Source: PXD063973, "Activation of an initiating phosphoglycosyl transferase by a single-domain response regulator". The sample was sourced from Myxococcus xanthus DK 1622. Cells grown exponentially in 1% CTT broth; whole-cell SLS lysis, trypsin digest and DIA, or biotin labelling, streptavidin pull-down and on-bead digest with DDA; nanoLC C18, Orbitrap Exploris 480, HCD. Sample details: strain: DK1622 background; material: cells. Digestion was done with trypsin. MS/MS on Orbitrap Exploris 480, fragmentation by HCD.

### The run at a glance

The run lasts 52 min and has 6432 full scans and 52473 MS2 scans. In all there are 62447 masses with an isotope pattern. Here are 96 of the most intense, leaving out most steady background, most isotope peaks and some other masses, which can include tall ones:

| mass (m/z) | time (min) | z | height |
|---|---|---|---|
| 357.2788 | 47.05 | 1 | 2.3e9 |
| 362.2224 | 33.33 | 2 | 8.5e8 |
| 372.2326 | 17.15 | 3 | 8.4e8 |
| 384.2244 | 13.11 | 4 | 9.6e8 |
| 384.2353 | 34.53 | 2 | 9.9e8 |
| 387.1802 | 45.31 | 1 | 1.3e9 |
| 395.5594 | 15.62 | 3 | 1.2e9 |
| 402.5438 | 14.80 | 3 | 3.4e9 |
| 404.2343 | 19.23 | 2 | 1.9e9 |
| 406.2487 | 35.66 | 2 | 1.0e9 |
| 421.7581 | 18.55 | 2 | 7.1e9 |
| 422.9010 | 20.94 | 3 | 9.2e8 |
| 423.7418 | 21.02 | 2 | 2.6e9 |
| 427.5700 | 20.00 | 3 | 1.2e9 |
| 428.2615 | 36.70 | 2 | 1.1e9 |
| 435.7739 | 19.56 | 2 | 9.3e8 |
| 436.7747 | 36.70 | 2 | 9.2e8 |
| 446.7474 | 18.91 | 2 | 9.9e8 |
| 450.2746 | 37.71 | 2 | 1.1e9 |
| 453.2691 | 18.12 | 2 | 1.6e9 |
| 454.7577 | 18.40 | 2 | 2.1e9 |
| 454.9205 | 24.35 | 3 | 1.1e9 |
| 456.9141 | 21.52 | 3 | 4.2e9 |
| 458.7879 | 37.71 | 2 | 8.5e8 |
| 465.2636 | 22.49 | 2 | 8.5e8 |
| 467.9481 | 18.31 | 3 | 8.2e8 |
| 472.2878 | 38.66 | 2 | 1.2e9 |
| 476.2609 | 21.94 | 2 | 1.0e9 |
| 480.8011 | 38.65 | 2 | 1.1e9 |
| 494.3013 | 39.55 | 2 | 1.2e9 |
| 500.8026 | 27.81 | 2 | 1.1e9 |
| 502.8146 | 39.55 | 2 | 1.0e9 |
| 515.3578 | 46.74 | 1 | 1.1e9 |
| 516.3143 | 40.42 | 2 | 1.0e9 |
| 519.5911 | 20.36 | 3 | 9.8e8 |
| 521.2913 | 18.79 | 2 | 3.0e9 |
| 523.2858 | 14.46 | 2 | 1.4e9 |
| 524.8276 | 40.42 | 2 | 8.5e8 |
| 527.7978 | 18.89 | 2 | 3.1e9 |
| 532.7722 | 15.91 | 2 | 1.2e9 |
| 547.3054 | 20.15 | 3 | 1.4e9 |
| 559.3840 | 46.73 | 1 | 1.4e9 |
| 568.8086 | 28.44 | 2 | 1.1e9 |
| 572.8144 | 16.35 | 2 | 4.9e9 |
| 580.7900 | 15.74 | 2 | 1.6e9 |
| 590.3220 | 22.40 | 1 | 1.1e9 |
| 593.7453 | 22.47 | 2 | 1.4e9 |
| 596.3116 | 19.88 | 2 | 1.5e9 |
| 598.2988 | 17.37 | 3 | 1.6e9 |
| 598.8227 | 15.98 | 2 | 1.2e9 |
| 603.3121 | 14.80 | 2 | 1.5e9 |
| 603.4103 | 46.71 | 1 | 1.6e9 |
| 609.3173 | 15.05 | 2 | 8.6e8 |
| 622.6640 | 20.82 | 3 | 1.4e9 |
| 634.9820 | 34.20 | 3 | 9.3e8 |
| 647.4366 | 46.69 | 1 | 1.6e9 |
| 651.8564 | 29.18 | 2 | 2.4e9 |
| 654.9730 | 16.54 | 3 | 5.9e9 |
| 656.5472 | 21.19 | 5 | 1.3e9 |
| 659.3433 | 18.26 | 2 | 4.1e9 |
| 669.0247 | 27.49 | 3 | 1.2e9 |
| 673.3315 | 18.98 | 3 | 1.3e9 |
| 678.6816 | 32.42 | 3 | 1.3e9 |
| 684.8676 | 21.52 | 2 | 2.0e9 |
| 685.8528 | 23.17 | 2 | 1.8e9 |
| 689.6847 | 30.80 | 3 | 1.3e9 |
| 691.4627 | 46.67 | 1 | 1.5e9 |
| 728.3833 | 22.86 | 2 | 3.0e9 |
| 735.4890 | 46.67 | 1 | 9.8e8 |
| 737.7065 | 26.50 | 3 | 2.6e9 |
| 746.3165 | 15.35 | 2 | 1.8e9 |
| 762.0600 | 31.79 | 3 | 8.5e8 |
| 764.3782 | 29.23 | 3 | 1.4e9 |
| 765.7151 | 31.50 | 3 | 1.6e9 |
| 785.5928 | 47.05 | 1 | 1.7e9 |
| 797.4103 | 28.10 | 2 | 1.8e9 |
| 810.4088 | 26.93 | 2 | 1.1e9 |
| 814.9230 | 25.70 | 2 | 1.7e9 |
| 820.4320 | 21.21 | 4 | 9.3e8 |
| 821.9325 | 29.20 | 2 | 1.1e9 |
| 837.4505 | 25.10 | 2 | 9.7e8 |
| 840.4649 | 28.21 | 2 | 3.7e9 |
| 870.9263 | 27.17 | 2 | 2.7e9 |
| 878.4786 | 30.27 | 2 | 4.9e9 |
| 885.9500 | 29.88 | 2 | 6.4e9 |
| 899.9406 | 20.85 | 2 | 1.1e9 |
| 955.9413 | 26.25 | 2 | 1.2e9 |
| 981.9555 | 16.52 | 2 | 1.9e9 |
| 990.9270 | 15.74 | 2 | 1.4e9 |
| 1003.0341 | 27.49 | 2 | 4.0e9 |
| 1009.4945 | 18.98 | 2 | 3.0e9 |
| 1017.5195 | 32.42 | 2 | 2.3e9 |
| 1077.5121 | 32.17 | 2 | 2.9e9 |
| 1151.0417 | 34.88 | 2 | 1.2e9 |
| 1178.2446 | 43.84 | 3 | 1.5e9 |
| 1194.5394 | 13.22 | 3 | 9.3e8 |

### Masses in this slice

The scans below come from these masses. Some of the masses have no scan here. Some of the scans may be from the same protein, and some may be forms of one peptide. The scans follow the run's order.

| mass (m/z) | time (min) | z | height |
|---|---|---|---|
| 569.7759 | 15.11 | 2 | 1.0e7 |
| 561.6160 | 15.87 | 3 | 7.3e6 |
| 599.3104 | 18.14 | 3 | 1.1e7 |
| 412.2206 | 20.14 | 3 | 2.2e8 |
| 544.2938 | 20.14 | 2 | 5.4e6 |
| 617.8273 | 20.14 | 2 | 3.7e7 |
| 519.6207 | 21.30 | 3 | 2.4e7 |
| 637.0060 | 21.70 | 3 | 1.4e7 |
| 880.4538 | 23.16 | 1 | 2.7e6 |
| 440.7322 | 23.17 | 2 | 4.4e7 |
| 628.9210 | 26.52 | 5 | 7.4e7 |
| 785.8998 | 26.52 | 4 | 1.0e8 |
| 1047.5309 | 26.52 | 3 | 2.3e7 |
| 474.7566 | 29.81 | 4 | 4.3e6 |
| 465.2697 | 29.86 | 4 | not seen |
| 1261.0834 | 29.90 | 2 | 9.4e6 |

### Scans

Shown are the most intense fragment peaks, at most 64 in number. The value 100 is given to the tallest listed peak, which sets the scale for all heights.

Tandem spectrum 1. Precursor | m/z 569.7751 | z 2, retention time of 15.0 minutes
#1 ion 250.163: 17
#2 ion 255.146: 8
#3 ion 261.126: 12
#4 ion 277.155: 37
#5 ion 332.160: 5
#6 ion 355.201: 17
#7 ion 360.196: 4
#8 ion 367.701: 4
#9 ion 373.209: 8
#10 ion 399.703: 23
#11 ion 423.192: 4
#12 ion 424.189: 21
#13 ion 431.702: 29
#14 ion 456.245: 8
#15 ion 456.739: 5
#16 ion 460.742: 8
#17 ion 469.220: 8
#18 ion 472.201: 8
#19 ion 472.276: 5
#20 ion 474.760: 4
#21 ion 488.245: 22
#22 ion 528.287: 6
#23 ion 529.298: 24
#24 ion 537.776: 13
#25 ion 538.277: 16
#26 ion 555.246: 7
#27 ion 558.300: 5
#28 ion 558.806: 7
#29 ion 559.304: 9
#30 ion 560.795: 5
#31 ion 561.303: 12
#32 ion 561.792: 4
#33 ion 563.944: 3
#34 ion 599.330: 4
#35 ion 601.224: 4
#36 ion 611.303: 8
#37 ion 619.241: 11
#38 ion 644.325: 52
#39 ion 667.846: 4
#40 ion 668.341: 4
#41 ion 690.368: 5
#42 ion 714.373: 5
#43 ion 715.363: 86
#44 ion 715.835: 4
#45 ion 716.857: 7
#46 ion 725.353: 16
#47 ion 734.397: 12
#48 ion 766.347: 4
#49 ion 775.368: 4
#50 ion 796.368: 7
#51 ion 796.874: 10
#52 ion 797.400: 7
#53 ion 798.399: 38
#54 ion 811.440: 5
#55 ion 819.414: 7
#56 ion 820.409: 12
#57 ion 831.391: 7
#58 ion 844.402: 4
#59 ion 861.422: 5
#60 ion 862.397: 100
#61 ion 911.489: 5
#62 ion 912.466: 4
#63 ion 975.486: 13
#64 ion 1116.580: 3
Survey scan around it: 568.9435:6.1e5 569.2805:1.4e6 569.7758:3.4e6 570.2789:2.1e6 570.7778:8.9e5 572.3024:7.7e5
ID: YLM[Oxidation]AN[Deamidated]GVEPK 0.99
Source protein: Aconitate hydratase (acnA, Q1DCK3)
Fragment ions:
m/z 261.126: int(LM[Oxidation])
m/z 277.155: b_2
m/z 355.201: y_3-H2O
m/z 373.209: y_3
m/z 399.703: y_8-CH4SO++
m/z 423.192: y_8-NH3++
m/z 424.189: b_3
m/z 431.702: y_8++
m/z 456.245: y_9-CH4SO++
m/z 472.276: y_4
m/z 488.245: y_9++
m/z 529.298: y_5
m/z 537.776: precursor-CH4SO++
m/z 538.277: precursor-CH4SO++ isotope
m/z 644.325: y_6
m/z 715.363: y_7
m/z 766.347: b_7
m/z 798.399: y_8-CH4SO
m/z 831.391: b_8-CH4SO
m/z 862.397: y_8
m/z 911.489: y_9-CH4SO
m/z 975.486: y_9

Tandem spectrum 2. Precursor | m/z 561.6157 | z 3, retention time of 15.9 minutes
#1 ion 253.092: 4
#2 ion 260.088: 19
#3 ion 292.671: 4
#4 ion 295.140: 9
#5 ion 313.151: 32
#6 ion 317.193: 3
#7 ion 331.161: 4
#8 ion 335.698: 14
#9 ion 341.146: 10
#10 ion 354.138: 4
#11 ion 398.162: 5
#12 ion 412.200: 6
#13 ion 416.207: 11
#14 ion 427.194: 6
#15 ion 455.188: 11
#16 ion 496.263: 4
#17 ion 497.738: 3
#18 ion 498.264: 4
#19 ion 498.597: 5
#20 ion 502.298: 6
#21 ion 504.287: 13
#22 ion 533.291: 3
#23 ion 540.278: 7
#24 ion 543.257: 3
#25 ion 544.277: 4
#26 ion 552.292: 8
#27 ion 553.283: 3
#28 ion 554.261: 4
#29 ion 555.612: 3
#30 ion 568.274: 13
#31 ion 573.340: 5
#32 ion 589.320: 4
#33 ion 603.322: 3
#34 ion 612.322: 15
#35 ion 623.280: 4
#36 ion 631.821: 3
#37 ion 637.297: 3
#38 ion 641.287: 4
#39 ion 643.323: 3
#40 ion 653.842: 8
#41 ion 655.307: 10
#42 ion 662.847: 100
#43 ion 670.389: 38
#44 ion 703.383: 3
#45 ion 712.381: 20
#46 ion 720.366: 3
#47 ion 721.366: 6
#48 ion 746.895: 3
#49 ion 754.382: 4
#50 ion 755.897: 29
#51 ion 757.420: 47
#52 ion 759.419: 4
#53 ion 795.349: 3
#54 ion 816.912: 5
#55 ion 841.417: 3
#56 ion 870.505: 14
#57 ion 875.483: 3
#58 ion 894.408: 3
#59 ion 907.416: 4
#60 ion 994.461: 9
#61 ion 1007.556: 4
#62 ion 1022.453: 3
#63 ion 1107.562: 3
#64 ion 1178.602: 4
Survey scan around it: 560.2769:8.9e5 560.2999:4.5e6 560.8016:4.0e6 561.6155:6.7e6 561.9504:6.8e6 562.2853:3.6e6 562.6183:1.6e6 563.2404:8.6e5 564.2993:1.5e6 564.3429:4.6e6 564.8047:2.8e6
ID: GDSVTTDHISPAGNIAK 0.99
Source protein: Aconitate hydratase (acnA, Q1DCK3)
Fragment ions:
m/z 253.092: int(DH)
m/z 260.088: b_3
m/z 313.151: int(SPAG)
m/z 335.698: y_7++
m/z 341.146: b_4-H2O
m/z 354.138: int(TDH)
m/z 455.188: int(TTDH)
m/z 502.298: y_5
m/z 504.287: y_10++
m/z 553.283: y_11-NH3++
m/z 555.612: precursor-H2O+++
m/z 573.340: y_6
m/z 603.322: y_12-H2O++
m/z 612.322: y_12++
m/z 653.842: y_13-H2O++
m/z 662.847: y_13++
m/z 670.389: y_7
m/z 712.381: y_14++
m/z 746.895: y_15-H2O++
m/z 755.897: y_15++
m/z 757.420: y_8
m/z 870.505: y_9
m/z 1007.556: y_10

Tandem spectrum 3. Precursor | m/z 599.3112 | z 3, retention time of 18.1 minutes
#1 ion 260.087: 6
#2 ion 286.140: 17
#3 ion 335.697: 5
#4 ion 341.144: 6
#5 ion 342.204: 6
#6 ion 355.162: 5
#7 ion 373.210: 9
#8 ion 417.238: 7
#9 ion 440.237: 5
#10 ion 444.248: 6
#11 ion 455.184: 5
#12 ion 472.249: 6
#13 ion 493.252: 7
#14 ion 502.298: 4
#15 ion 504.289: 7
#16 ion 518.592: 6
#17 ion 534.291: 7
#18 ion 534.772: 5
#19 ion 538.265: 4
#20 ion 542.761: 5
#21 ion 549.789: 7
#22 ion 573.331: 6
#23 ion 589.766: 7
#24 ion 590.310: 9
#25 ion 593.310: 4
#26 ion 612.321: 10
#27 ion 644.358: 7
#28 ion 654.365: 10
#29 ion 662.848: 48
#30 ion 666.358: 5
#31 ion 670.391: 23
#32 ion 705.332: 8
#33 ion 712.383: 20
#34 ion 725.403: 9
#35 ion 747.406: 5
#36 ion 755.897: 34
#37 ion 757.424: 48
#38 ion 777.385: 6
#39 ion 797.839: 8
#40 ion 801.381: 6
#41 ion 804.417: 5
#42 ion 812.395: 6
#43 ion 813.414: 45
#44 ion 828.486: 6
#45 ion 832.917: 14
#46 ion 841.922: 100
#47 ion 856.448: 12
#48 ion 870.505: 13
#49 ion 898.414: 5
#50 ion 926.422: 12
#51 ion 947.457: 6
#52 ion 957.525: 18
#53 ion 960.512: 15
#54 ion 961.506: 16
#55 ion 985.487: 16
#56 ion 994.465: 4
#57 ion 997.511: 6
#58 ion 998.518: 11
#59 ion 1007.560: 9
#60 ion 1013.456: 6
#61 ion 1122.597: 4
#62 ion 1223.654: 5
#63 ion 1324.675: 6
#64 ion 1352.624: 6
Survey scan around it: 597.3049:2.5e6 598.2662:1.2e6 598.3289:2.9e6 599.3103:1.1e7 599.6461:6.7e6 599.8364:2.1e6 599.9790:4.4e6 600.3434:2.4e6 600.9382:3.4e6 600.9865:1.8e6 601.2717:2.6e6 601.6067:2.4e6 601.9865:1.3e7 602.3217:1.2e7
Compared with scan 2, the neutral mass is about 113.09 Da heavier. The peaks in common include scan 2's y_8, y_9, y_10, y_10++, y_12++, y_13++, y_14++ and y_15++.
ID: LGDSVTTDHISPAGNIAK 0.99
Source protein: Aconitate hydratase (acnA, Q1DCK3)
Fragment ions:
m/z 260.087: int(GDS)
m/z 286.140: b_3
m/z 335.697: y_7++
m/z 355.162: b_4-H2O
m/z 444.248: a_5
m/z 472.249: b_5
m/z 502.298: y_5
m/z 504.289: y_10++
m/z 573.331: y_6
m/z 593.310: precursor-H2O+++
m/z 612.321: y_12++
m/z 662.848: y_13++
m/z 670.391: y_7
m/z 712.383: y_14++
m/z 755.897: y_15++
m/z 757.424: y_8
m/z 804.417: y_16-H2O++
m/z 813.414: y_16++
m/z 832.917: y_17-H2O++
m/z 841.922: y_17++
m/z 870.505: y_9
m/z 926.422: b_9
m/z 1007.560: y_10
m/z 1122.597: y_11
m/z 1223.654: y_12
m/z 1324.675: y_13

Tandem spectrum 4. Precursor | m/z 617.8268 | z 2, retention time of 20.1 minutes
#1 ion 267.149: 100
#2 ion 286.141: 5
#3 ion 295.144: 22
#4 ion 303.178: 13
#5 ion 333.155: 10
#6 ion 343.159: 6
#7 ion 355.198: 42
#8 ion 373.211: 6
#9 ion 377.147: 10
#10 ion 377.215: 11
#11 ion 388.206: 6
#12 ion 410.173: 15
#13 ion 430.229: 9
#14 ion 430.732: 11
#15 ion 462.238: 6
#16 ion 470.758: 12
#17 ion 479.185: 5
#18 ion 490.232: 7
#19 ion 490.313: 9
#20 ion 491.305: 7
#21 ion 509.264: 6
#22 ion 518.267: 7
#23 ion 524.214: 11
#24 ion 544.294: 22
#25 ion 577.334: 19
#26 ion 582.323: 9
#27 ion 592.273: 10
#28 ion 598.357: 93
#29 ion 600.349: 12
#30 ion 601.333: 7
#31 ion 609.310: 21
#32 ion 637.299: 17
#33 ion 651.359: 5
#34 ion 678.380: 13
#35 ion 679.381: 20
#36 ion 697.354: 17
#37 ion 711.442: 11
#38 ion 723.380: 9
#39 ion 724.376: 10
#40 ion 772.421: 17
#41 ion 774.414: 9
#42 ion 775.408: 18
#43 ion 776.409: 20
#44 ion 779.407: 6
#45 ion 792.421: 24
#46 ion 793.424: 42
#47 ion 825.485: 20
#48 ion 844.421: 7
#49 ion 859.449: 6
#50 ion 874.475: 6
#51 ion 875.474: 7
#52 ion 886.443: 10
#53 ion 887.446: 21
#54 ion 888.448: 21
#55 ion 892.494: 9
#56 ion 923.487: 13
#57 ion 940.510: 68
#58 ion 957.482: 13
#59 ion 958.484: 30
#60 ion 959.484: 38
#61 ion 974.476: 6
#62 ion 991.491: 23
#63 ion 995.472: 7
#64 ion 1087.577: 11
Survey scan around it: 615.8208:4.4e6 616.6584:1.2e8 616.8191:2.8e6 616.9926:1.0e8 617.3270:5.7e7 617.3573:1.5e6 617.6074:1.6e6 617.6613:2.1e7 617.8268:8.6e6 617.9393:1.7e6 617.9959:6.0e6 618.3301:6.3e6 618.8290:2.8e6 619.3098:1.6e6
ID: FFDNLPKEPK 0.99
Source protein: Aconitate hydratase (acnA, Q1DCK3)
Fragment ions:
m/z 267.149: a_2
m/z 295.144: b_2
m/z 343.159: int(DNL)
m/z 355.198: y_3-H2O
m/z 373.211: y_3
m/z 377.147: int(FDN)
m/z 410.173: b_3
m/z 470.758: y_8++
m/z 490.232: int(FDNL)
m/z 524.214: b_4
m/z 544.294: y_9++
m/z 598.357: y_5
m/z 609.310: precursor-NH3++
m/z 637.299: b_5
m/z 711.442: y_6
m/z 825.485: y_7
m/z 923.487: y_8-NH3
m/z 940.510: y_8
m/z 991.491: b_8
m/z 1087.577: y_9

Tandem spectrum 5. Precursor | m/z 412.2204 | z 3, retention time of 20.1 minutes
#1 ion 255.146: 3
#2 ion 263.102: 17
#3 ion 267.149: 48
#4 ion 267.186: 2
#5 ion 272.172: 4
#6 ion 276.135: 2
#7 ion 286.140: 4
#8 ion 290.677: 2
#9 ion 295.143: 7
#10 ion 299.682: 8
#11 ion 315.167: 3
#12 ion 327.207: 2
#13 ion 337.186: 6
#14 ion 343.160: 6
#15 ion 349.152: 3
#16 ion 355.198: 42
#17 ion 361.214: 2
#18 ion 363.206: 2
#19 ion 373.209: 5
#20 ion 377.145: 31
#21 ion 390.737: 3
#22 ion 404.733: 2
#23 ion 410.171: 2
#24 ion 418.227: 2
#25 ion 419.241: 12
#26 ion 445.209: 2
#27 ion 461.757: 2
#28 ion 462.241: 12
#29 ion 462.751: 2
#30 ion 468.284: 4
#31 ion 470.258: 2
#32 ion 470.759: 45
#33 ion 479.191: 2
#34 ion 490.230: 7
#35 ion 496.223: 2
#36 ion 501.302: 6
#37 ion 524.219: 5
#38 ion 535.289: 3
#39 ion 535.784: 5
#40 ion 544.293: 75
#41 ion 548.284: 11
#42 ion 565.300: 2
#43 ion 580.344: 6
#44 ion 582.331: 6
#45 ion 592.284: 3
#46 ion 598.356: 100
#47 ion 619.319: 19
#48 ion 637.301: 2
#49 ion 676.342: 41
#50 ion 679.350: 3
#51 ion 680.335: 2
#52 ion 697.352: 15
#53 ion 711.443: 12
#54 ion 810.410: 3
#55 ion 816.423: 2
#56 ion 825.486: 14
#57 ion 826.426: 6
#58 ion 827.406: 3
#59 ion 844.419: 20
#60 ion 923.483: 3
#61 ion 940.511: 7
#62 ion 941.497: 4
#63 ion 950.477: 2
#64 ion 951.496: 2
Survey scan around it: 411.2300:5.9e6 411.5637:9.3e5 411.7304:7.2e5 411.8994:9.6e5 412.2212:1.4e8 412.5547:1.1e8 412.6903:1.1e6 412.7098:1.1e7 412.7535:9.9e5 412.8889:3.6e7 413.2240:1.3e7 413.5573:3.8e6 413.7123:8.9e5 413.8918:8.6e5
The same neutral mass as scan 4, at another charge and at about the same time. The peaks in common include that scan's b_5, y_3, y_5, y_6, y_7, y_8, y_8++ and y_9++.
ID: FFDNLPKEPK 0.99
Source protein: Aconitate hydratase (acnA, Q1DCK3)
Fragment ions:
m/z 263.102: int(FD)
m/z 267.149: a_2
m/z 290.677: y_5-H2O++
m/z 295.143: b_2
m/z 299.682: y_5++
m/z 343.160: int(DNL)
m/z 355.198: y_3-H2O
m/z 373.209: y_3
m/z 377.145: int(FDN)
m/z 404.733: y_7-NH3++
m/z 410.171: b_3
m/z 461.757: y_8-H2O++
m/z 462.241: y_8-NH3++
m/z 468.284: int(LPKE)
m/z 470.759: y_8++
m/z 490.230: int(FDNL)
m/z 496.223: a_4
m/z 501.302: y_4
m/z 524.219: b_4
m/z 535.289: y_9-H2O++
m/z 535.784: y_9-NH3++
m/z 544.293: y_9++
m/z 580.344: y_5-H2O
m/z 598.356: y_5
m/z 637.301: b_5
m/z 711.443: y_6
m/z 825.486: y_7
m/z 923.483: y_8-NH3
m/z 940.511: y_8

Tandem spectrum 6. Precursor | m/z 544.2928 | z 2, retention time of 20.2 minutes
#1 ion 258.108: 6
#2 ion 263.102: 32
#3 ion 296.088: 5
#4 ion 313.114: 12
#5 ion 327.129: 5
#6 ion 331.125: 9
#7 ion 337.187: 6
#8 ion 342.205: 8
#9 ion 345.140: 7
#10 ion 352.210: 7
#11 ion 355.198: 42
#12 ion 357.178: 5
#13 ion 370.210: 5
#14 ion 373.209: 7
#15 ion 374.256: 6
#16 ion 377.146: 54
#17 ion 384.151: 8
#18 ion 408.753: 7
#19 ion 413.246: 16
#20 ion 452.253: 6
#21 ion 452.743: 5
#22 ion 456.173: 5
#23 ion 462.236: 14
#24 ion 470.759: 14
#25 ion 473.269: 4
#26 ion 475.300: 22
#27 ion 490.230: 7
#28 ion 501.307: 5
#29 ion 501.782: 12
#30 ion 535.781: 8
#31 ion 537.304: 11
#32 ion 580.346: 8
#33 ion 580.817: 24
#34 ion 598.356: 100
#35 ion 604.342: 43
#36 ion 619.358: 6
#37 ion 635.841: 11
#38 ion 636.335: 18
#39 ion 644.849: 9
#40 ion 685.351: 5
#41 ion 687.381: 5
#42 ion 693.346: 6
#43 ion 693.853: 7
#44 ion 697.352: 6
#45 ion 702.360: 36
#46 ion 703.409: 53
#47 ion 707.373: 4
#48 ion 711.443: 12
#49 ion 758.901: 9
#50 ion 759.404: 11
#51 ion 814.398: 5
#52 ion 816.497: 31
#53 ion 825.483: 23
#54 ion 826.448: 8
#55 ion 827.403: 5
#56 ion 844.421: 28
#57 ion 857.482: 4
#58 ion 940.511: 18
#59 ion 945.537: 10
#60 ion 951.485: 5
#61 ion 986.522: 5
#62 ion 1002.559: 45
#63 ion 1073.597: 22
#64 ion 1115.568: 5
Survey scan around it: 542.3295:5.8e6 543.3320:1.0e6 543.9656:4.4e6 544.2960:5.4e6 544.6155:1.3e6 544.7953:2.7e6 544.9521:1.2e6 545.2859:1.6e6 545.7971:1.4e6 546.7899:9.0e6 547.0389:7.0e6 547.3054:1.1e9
Relative to scan 4, the neutral mass is about 147.07 Da lighter. The two peak together, so the shorter may have broken off the longer in the ion source. Recurring here: scan 4's y_3, y_5, y_6, y_7, y_8 and y_8++. Shifted by that mass: that scan's b_3 to 263.102 (b_2 here), b_4 to 377.146 (b_3 here), b_5 to 490.230 (b_4 here), b_8 to 844.421 (b_7 here).
ID: FDNLPKEPK 0.99
Source protein: Aconitate hydratase (acnA, Q1DCK3)
Fragment ions:
m/z 263.102: b_2
m/z 355.198: y_3-H2O
m/z 373.209: y_3
m/z 377.146: b_3
m/z 413.246: y_7++
m/z 452.253: int(PKEP)
m/z 462.236: b_8-H2O++
m/z 470.759: y_8++
m/z 490.230: b_4
m/z 501.307: y_4
m/z 535.781: precursor-NH3++
m/z 580.346: y_5-H2O
m/z 598.356: y_5
m/z 711.443: y_6
m/z 825.483: y_7
m/z 844.421: b_7
m/z 940.511: y_8

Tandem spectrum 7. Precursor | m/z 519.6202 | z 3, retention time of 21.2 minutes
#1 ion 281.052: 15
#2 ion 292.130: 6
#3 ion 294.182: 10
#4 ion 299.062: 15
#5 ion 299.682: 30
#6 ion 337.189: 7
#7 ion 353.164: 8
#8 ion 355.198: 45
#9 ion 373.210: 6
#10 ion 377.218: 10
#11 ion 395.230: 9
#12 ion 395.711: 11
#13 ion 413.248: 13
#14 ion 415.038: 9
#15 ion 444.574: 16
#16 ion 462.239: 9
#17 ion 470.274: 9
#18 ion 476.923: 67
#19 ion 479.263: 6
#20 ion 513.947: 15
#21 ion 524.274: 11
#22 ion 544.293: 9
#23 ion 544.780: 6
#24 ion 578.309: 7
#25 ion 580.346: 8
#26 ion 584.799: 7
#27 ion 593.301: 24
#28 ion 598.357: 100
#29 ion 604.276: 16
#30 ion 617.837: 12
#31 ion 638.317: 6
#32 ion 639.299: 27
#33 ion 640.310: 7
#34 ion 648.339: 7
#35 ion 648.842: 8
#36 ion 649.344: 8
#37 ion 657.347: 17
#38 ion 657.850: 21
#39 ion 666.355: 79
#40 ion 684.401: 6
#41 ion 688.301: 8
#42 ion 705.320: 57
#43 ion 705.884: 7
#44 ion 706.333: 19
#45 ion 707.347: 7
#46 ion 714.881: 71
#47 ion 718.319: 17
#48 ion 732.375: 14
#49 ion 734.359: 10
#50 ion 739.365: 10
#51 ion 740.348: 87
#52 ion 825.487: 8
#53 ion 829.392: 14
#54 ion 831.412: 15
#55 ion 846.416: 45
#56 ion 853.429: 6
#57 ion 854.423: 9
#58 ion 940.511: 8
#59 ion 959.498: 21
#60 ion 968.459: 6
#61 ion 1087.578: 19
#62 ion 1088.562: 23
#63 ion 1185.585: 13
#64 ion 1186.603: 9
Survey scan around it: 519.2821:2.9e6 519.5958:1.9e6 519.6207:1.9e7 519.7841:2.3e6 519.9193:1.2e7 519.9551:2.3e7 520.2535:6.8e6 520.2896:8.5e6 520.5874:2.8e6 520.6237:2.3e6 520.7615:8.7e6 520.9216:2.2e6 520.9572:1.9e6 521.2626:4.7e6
Relative to scan 5, this peptide measures about 322.20 Da heavier. Shared peaks include that scan's y_3, y_5, y_5++, y_7, y_8 and y_9++. Moved by the same mass: that scan's b_3 to 732.375 (b_6 here), b_4 to 846.416 (b_7 here), b_5 to 959.498 (b_8 here).
ID: KPPFFDNLPKEPK 0.99
Source protein: Aconitate hydratase (acnA, Q1DCK3)
Fragment ions:
m/z 299.682: y_5++
m/z 355.198: y_3-H2O
m/z 373.210: y_3
m/z 413.248: y_7++
m/z 444.574: y_11+++
m/z 470.274: b_4
m/z 476.923: y_12+++
m/z 513.947: precursor-NH3+++
m/z 544.293: y_9++
m/z 580.346: y_5-H2O
m/z 598.357: y_5
m/z 604.276: int(PPFFD)
m/z 617.837: y_10++
m/z 648.339: b_11-H2O++
m/z 648.842: b_11-NH3++
m/z 649.344: b_11-NH3++ isotope
m/z 657.347: b_11++
m/z 657.850: y_11-NH3++
m/z 666.355: y_11++
m/z 705.884: b_12++
m/z 714.881: y_12++
m/z 718.319: int(PPFFDN)
m/z 732.375: b_6
m/z 825.487: y_7
m/z 829.392: b_7-NH3
m/z 846.416: b_7
m/z 940.511: y_8
m/z 959.498: b_8
m/z 1087.578: y_9
Probable second peptide in the scan: GKEFQDITNETFK/3 at m/z 519.59, with y_2 294.182, y_3 395.230, b_4 462.239, y_4 524.274, y_5 638.317, b_6 705.320, y_6 739.365

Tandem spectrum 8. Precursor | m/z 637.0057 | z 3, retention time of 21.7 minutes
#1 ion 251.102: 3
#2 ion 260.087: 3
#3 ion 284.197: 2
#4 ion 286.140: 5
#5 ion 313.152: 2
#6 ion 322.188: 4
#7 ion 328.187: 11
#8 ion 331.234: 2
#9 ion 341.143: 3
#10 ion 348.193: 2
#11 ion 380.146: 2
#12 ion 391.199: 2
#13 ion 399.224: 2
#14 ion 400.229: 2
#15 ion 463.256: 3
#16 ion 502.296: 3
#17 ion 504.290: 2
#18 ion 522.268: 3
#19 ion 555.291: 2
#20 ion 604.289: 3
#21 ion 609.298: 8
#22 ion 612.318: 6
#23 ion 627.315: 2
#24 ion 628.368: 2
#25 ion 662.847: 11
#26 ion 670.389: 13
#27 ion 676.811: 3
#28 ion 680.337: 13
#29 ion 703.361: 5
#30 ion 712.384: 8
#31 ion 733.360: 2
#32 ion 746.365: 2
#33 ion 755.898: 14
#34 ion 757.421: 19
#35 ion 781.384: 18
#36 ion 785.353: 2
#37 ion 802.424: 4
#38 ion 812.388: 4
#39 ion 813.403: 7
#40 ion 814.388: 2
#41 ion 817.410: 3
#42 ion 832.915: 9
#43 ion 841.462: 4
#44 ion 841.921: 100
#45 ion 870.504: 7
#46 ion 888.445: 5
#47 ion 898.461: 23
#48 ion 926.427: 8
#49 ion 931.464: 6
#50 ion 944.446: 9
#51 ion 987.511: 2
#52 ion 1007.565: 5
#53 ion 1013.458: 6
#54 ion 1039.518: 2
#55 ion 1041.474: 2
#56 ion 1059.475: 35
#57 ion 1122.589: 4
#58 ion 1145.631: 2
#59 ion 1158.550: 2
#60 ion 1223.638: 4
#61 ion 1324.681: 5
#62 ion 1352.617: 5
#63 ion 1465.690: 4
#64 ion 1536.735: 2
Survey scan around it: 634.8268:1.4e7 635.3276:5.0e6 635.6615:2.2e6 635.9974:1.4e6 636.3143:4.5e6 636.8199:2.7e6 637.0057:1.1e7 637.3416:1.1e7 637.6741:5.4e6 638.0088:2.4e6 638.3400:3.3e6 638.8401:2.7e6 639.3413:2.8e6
Against scan 3, this peptide measures about 113.08 Da heavier. The peaks in common include that scan's y_12, y_12++, y_13, y_13++, y_14++, y_15++, y_16++ and y_17++. Moved by the same mass: scan 3's b_3 to 399.224 (b_4 here).
ID: LLGDSVTTDHISPAGNIAK 0.99
Source protein: Aconitate hydratase (acnA, Q1DCK3)
Fragment ions:
m/z 260.087: int(GDS)
m/z 284.197: b_3
m/z 286.140: int(LGD)
m/z 313.152: int(SPAG)
m/z 331.234: y_3
m/z 399.224: b_4
m/z 502.296: y_5
m/z 504.290: y_10++
m/z 612.318: y_12++
m/z 662.847: y_13++
m/z 670.389: y_7
m/z 712.384: y_14++
m/z 755.898: y_15++
m/z 757.421: y_8
m/z 781.384: b_16-NH3++
m/z 813.403: y_16++
m/z 832.915: y_17-H2O++
m/z 841.921: y_17++
m/z 870.504: y_9
m/z 898.461: y_18++
m/z 1007.565: y_10
m/z 1122.589: y_11
m/z 1223.638: y_12
m/z 1324.681: y_13

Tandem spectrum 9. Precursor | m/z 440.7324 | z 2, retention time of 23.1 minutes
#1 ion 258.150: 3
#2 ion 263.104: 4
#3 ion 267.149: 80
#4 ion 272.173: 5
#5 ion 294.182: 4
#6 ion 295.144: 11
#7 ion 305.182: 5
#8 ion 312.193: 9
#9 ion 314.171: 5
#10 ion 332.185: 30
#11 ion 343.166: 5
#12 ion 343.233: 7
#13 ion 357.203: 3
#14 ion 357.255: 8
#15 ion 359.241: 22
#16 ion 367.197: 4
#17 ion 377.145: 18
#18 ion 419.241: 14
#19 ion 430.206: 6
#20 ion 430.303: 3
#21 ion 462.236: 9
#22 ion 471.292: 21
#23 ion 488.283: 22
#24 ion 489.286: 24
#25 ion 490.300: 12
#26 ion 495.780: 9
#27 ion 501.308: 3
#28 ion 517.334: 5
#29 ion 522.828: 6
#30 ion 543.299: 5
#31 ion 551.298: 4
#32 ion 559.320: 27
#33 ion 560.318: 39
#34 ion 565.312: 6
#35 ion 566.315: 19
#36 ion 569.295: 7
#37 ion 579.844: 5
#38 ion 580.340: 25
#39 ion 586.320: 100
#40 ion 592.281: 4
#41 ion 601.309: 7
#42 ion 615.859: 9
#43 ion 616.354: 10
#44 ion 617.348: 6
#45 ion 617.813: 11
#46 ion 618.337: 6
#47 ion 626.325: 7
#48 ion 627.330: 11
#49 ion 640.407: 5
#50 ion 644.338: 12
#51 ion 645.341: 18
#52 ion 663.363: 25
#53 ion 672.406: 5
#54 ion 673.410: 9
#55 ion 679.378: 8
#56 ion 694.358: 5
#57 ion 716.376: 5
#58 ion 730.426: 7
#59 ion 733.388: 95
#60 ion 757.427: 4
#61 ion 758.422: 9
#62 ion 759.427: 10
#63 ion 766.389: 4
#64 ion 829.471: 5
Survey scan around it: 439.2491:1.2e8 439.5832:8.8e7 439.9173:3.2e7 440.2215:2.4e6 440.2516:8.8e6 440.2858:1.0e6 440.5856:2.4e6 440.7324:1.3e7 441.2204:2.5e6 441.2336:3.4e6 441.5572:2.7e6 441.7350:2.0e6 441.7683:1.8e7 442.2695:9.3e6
Relative to scan 4, this peptide measures about 354.19 Da lighter. The peaks in common include that scan's b_2. Moved by the same mass, divided by the ion's charge: scan 4's y_7 to 471.292 (y_4 here), y_8 to 586.320 (y_5 here), y_9 to 733.388 (y_6 here), y_9++ to 367.197 (y_6++ here).
ID: FFDNLPK 0.95
Source protein: Aconitate hydratase (acnA, Q1DCK3)
Fragment ions:
m/z 267.149: a_2
m/z 295.144: b_2
m/z 367.197: y_6++
m/z 377.145: int(FDN)
m/z 471.292: y_4
m/z 569.295: y_5-NH3
m/z 586.320: y_5
m/z 733.388: y_6

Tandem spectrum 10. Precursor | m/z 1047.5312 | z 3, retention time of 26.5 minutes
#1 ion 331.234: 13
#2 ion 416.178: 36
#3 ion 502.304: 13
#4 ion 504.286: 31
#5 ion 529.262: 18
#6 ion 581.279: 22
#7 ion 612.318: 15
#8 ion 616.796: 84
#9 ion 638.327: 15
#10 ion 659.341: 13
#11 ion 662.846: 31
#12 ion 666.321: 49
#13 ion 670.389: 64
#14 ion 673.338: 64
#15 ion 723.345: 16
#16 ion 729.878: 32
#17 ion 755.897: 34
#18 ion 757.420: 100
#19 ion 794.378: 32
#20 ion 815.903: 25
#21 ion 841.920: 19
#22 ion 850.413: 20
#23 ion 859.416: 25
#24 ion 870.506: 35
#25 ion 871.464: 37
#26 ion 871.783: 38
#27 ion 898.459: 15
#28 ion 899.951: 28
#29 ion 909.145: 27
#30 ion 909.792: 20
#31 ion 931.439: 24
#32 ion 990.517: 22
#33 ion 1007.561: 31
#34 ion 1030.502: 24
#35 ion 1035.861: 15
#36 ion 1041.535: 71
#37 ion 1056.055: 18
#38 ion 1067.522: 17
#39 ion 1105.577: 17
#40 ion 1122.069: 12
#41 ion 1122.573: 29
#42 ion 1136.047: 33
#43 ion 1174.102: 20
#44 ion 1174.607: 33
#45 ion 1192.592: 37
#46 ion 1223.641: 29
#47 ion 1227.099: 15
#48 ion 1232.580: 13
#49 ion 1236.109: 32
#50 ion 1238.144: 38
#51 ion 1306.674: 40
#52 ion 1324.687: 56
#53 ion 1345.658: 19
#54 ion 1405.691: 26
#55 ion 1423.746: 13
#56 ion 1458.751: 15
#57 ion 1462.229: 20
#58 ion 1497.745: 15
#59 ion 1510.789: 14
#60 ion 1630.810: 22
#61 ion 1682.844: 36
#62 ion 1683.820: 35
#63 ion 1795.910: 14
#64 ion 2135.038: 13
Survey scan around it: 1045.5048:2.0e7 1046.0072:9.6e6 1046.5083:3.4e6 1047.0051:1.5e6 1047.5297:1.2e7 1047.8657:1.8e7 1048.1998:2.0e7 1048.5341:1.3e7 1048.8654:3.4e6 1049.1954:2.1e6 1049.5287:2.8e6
Against scan 8, this peptide measures about 1231.58 Da heavier. Shared peaks include that scan's y_10++, y_12, y_12++, y_13, y_13++, y_15++, y_17++ and y_18++. Shifted by that mass: that scan's b_4 to 1630.810 (b_16 here).
ID: ATQDIHGAHVMALLGDSVTTDHISPAGNIAK 0.99
Source protein: Aconitate hydratase (acnA, Q1DCK3)
Fragment ions:
m/z 331.234: y_3
m/z 416.178: b_4
m/z 502.304: y_5
m/z 504.286: y_10++
m/z 529.262: b_5
m/z 581.279: b_11++
m/z 612.318: y_12++
m/z 616.796: b_12++
m/z 638.327: a_6
m/z 662.846: y_13++
m/z 666.321: b_6
m/z 670.389: y_7
m/z 673.338: b_13++
m/z 723.345: b_7
m/z 729.878: b_14++
m/z 755.897: y_15++
m/z 757.420: y_8
m/z 794.378: b_8
m/z 815.903: b_16++
m/z 841.920: y_17++
m/z 850.413: b_17-H2O++
m/z 859.416: b_17++
m/z 870.506: y_9
m/z 898.459: y_18++
m/z 899.951: b_18-H2O++
m/z 931.439: b_9
m/z 990.517: y_20++
m/z 1007.561: y_10
m/z 1030.502: b_10
m/z 1041.535: precursor-H2O+++
m/z 1056.055: y_21++
m/z 1067.522: b_21++
m/z 1105.577: y_22++
m/z 1136.047: b_22++
m/z 1174.102: y_23++
m/z 1174.607: y_23++ isotope
m/z 1192.592: b_23++
m/z 1223.641: y_12
m/z 1227.099: b_24-H2O++
m/z 1232.580: b_12
m/z 1236.109: b_24++
m/z 1238.144: y_25++
m/z 1306.674: y_26++
m/z 1324.687: y_13
m/z 1345.658: b_13
m/z 1405.691: b_28++
m/z 1423.746: y_14
m/z 1458.751: b_14
m/z 1462.229: b_29++
m/z 1497.745: b_30++
m/z 1510.789: y_15
m/z 1630.810: b_16
m/z 1682.844: y_17
m/z 1795.910: y_18

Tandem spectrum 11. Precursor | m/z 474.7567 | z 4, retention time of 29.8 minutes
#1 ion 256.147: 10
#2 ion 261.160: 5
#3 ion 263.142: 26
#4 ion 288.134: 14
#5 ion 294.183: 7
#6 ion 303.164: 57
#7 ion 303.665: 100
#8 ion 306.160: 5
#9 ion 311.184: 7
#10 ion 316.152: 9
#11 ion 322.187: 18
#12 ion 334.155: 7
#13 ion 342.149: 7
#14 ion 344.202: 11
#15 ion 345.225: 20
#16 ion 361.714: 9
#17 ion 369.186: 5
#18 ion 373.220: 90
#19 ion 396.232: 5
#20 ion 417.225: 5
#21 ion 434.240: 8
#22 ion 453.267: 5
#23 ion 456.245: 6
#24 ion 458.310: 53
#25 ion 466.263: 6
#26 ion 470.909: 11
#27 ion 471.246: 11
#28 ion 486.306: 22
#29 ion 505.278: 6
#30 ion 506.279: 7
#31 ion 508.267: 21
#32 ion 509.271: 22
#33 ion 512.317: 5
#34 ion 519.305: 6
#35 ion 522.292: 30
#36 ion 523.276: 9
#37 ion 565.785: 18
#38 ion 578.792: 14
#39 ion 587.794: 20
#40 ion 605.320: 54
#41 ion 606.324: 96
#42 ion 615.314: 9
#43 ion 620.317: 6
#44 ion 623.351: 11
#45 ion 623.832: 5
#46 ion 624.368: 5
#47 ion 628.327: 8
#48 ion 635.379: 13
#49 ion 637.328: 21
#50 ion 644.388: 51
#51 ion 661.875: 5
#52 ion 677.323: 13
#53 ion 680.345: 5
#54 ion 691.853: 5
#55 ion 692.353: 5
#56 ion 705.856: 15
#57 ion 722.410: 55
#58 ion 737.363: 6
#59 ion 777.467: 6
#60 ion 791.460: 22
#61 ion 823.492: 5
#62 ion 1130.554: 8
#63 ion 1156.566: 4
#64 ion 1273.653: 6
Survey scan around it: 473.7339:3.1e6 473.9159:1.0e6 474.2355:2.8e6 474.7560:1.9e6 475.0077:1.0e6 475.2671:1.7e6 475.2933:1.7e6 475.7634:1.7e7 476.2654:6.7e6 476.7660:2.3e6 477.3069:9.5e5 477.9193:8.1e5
ID: NLLVPGVEGGVTVHIPTR + a calcium ion in place of two protons (+37.947 Da) (site open) 0.30
Source protein: Aconitate hydratase (acnA, Q1DCK3), if the peptide is right
Fragment ions:
m/z 303.665: y_5-NH3++
m/z 361.714: y_6++
m/z 373.220: y_3
m/z 453.267: y_8-NH3++
m/z 486.306: y_4
m/z 623.351: y_5
m/z 680.345: y_13++
m/z 705.856: b_14++
m/z 823.492: y_7
m/z 1156.566: b_12-H2O
m/z 1273.653: b_13

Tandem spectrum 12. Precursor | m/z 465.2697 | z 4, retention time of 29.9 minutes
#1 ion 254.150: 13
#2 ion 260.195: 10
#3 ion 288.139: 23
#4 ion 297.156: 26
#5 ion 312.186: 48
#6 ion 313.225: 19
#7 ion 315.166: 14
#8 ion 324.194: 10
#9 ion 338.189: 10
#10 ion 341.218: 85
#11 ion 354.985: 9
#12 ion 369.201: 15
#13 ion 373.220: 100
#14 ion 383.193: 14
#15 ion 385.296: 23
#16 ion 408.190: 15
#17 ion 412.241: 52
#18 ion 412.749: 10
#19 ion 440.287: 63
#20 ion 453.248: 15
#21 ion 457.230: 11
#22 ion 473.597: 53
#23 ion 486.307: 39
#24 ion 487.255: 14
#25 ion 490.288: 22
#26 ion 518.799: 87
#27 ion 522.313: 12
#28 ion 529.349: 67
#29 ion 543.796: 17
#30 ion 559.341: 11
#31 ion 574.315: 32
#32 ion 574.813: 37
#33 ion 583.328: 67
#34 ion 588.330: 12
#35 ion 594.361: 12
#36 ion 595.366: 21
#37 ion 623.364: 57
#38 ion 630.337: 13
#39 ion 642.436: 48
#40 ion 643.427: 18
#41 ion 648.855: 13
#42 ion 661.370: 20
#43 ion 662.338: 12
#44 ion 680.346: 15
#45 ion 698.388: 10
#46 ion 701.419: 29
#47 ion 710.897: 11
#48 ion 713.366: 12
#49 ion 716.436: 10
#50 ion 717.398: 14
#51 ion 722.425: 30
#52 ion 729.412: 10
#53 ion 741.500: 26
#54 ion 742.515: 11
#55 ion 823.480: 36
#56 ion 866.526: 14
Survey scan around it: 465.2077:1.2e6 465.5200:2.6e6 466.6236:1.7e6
ID: NLLVPGVEGGVTVHIPTR 0.99
Source protein: Aconitate hydratase (acnA, Q1DCK3)
Fragment ions:
m/z 254.150: int(VPG)
m/z 312.186: y_5++
m/z 313.225: a_3
m/z 315.166: int(GGVT)
m/z 324.194: b_3-NH3
m/z 341.218: b_3
m/z 373.220: y_3
m/z 383.193: int(PGVE)
m/z 412.241: y_7++
m/z 440.287: b_4
m/z 473.597: y_14+++
m/z 486.307: y_4
m/z 490.288: y_9++
m/z 518.799: y_10++
m/z 574.315: y_11-H2O++
m/z 574.813: y_11-NH3++
m/z 583.328: y_11++
m/z 594.361: b_6
m/z 623.364: y_5
m/z 661.370: y_13++
m/z 722.425: y_6
m/z 823.480: y_7

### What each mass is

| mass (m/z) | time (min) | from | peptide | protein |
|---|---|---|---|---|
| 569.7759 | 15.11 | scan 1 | YLM[Oxidation]AN[Deamidated]GVEPK | acnA |
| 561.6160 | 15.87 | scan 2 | GDSVTTDHISPAGNIAK | acnA |
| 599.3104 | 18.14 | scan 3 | LGDSVTTDHISPAGNIAK | acnA |
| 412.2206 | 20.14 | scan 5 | FFDNLPKEPK | acnA |
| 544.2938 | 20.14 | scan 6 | FDNLPKEPK | acnA |
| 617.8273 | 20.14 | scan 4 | FFDNLPKEPK | acnA |
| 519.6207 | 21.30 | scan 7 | KPPFFDNLPKEPK | acnA |
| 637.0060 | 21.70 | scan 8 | LLGDSVTTDHISPAGNIAK | acnA |
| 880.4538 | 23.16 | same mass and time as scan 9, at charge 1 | FFDNLPK | acnA |
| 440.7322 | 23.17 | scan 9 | FFDNLPK | acnA |
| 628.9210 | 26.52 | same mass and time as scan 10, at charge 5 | ATQDIHGAHVMALLGDSVTTDHISPAGNIAK | acnA |
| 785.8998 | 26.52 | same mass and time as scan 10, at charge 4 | ATQDIHGAHVMALLGDSVTTDHISPAGNIAK | acnA |
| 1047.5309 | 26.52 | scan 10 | ATQDIHGAHVMALLGDSVTTDHISPAGNIAK | acnA |
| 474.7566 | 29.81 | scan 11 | NLLVPGVEGGVTVHIPTR and a calcium ion in place of two protons (+37.947 Da), position not fixed by the fragments (only a guess) | acnA, if the peptide is right |
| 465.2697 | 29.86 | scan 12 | NLLVPGVEGGVTVHIPTR | acnA |
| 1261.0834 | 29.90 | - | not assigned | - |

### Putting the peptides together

- Scans 1, 2, 3, 4, 5, 6, 7, 8, 9, 10 and 12: 10 peptides of Aconitate hydratase (acnA, Q1DCK3). These scans cover residues 659-702, 709-718 and 745-762 of its 909 residues. Scan 11 may belong here too.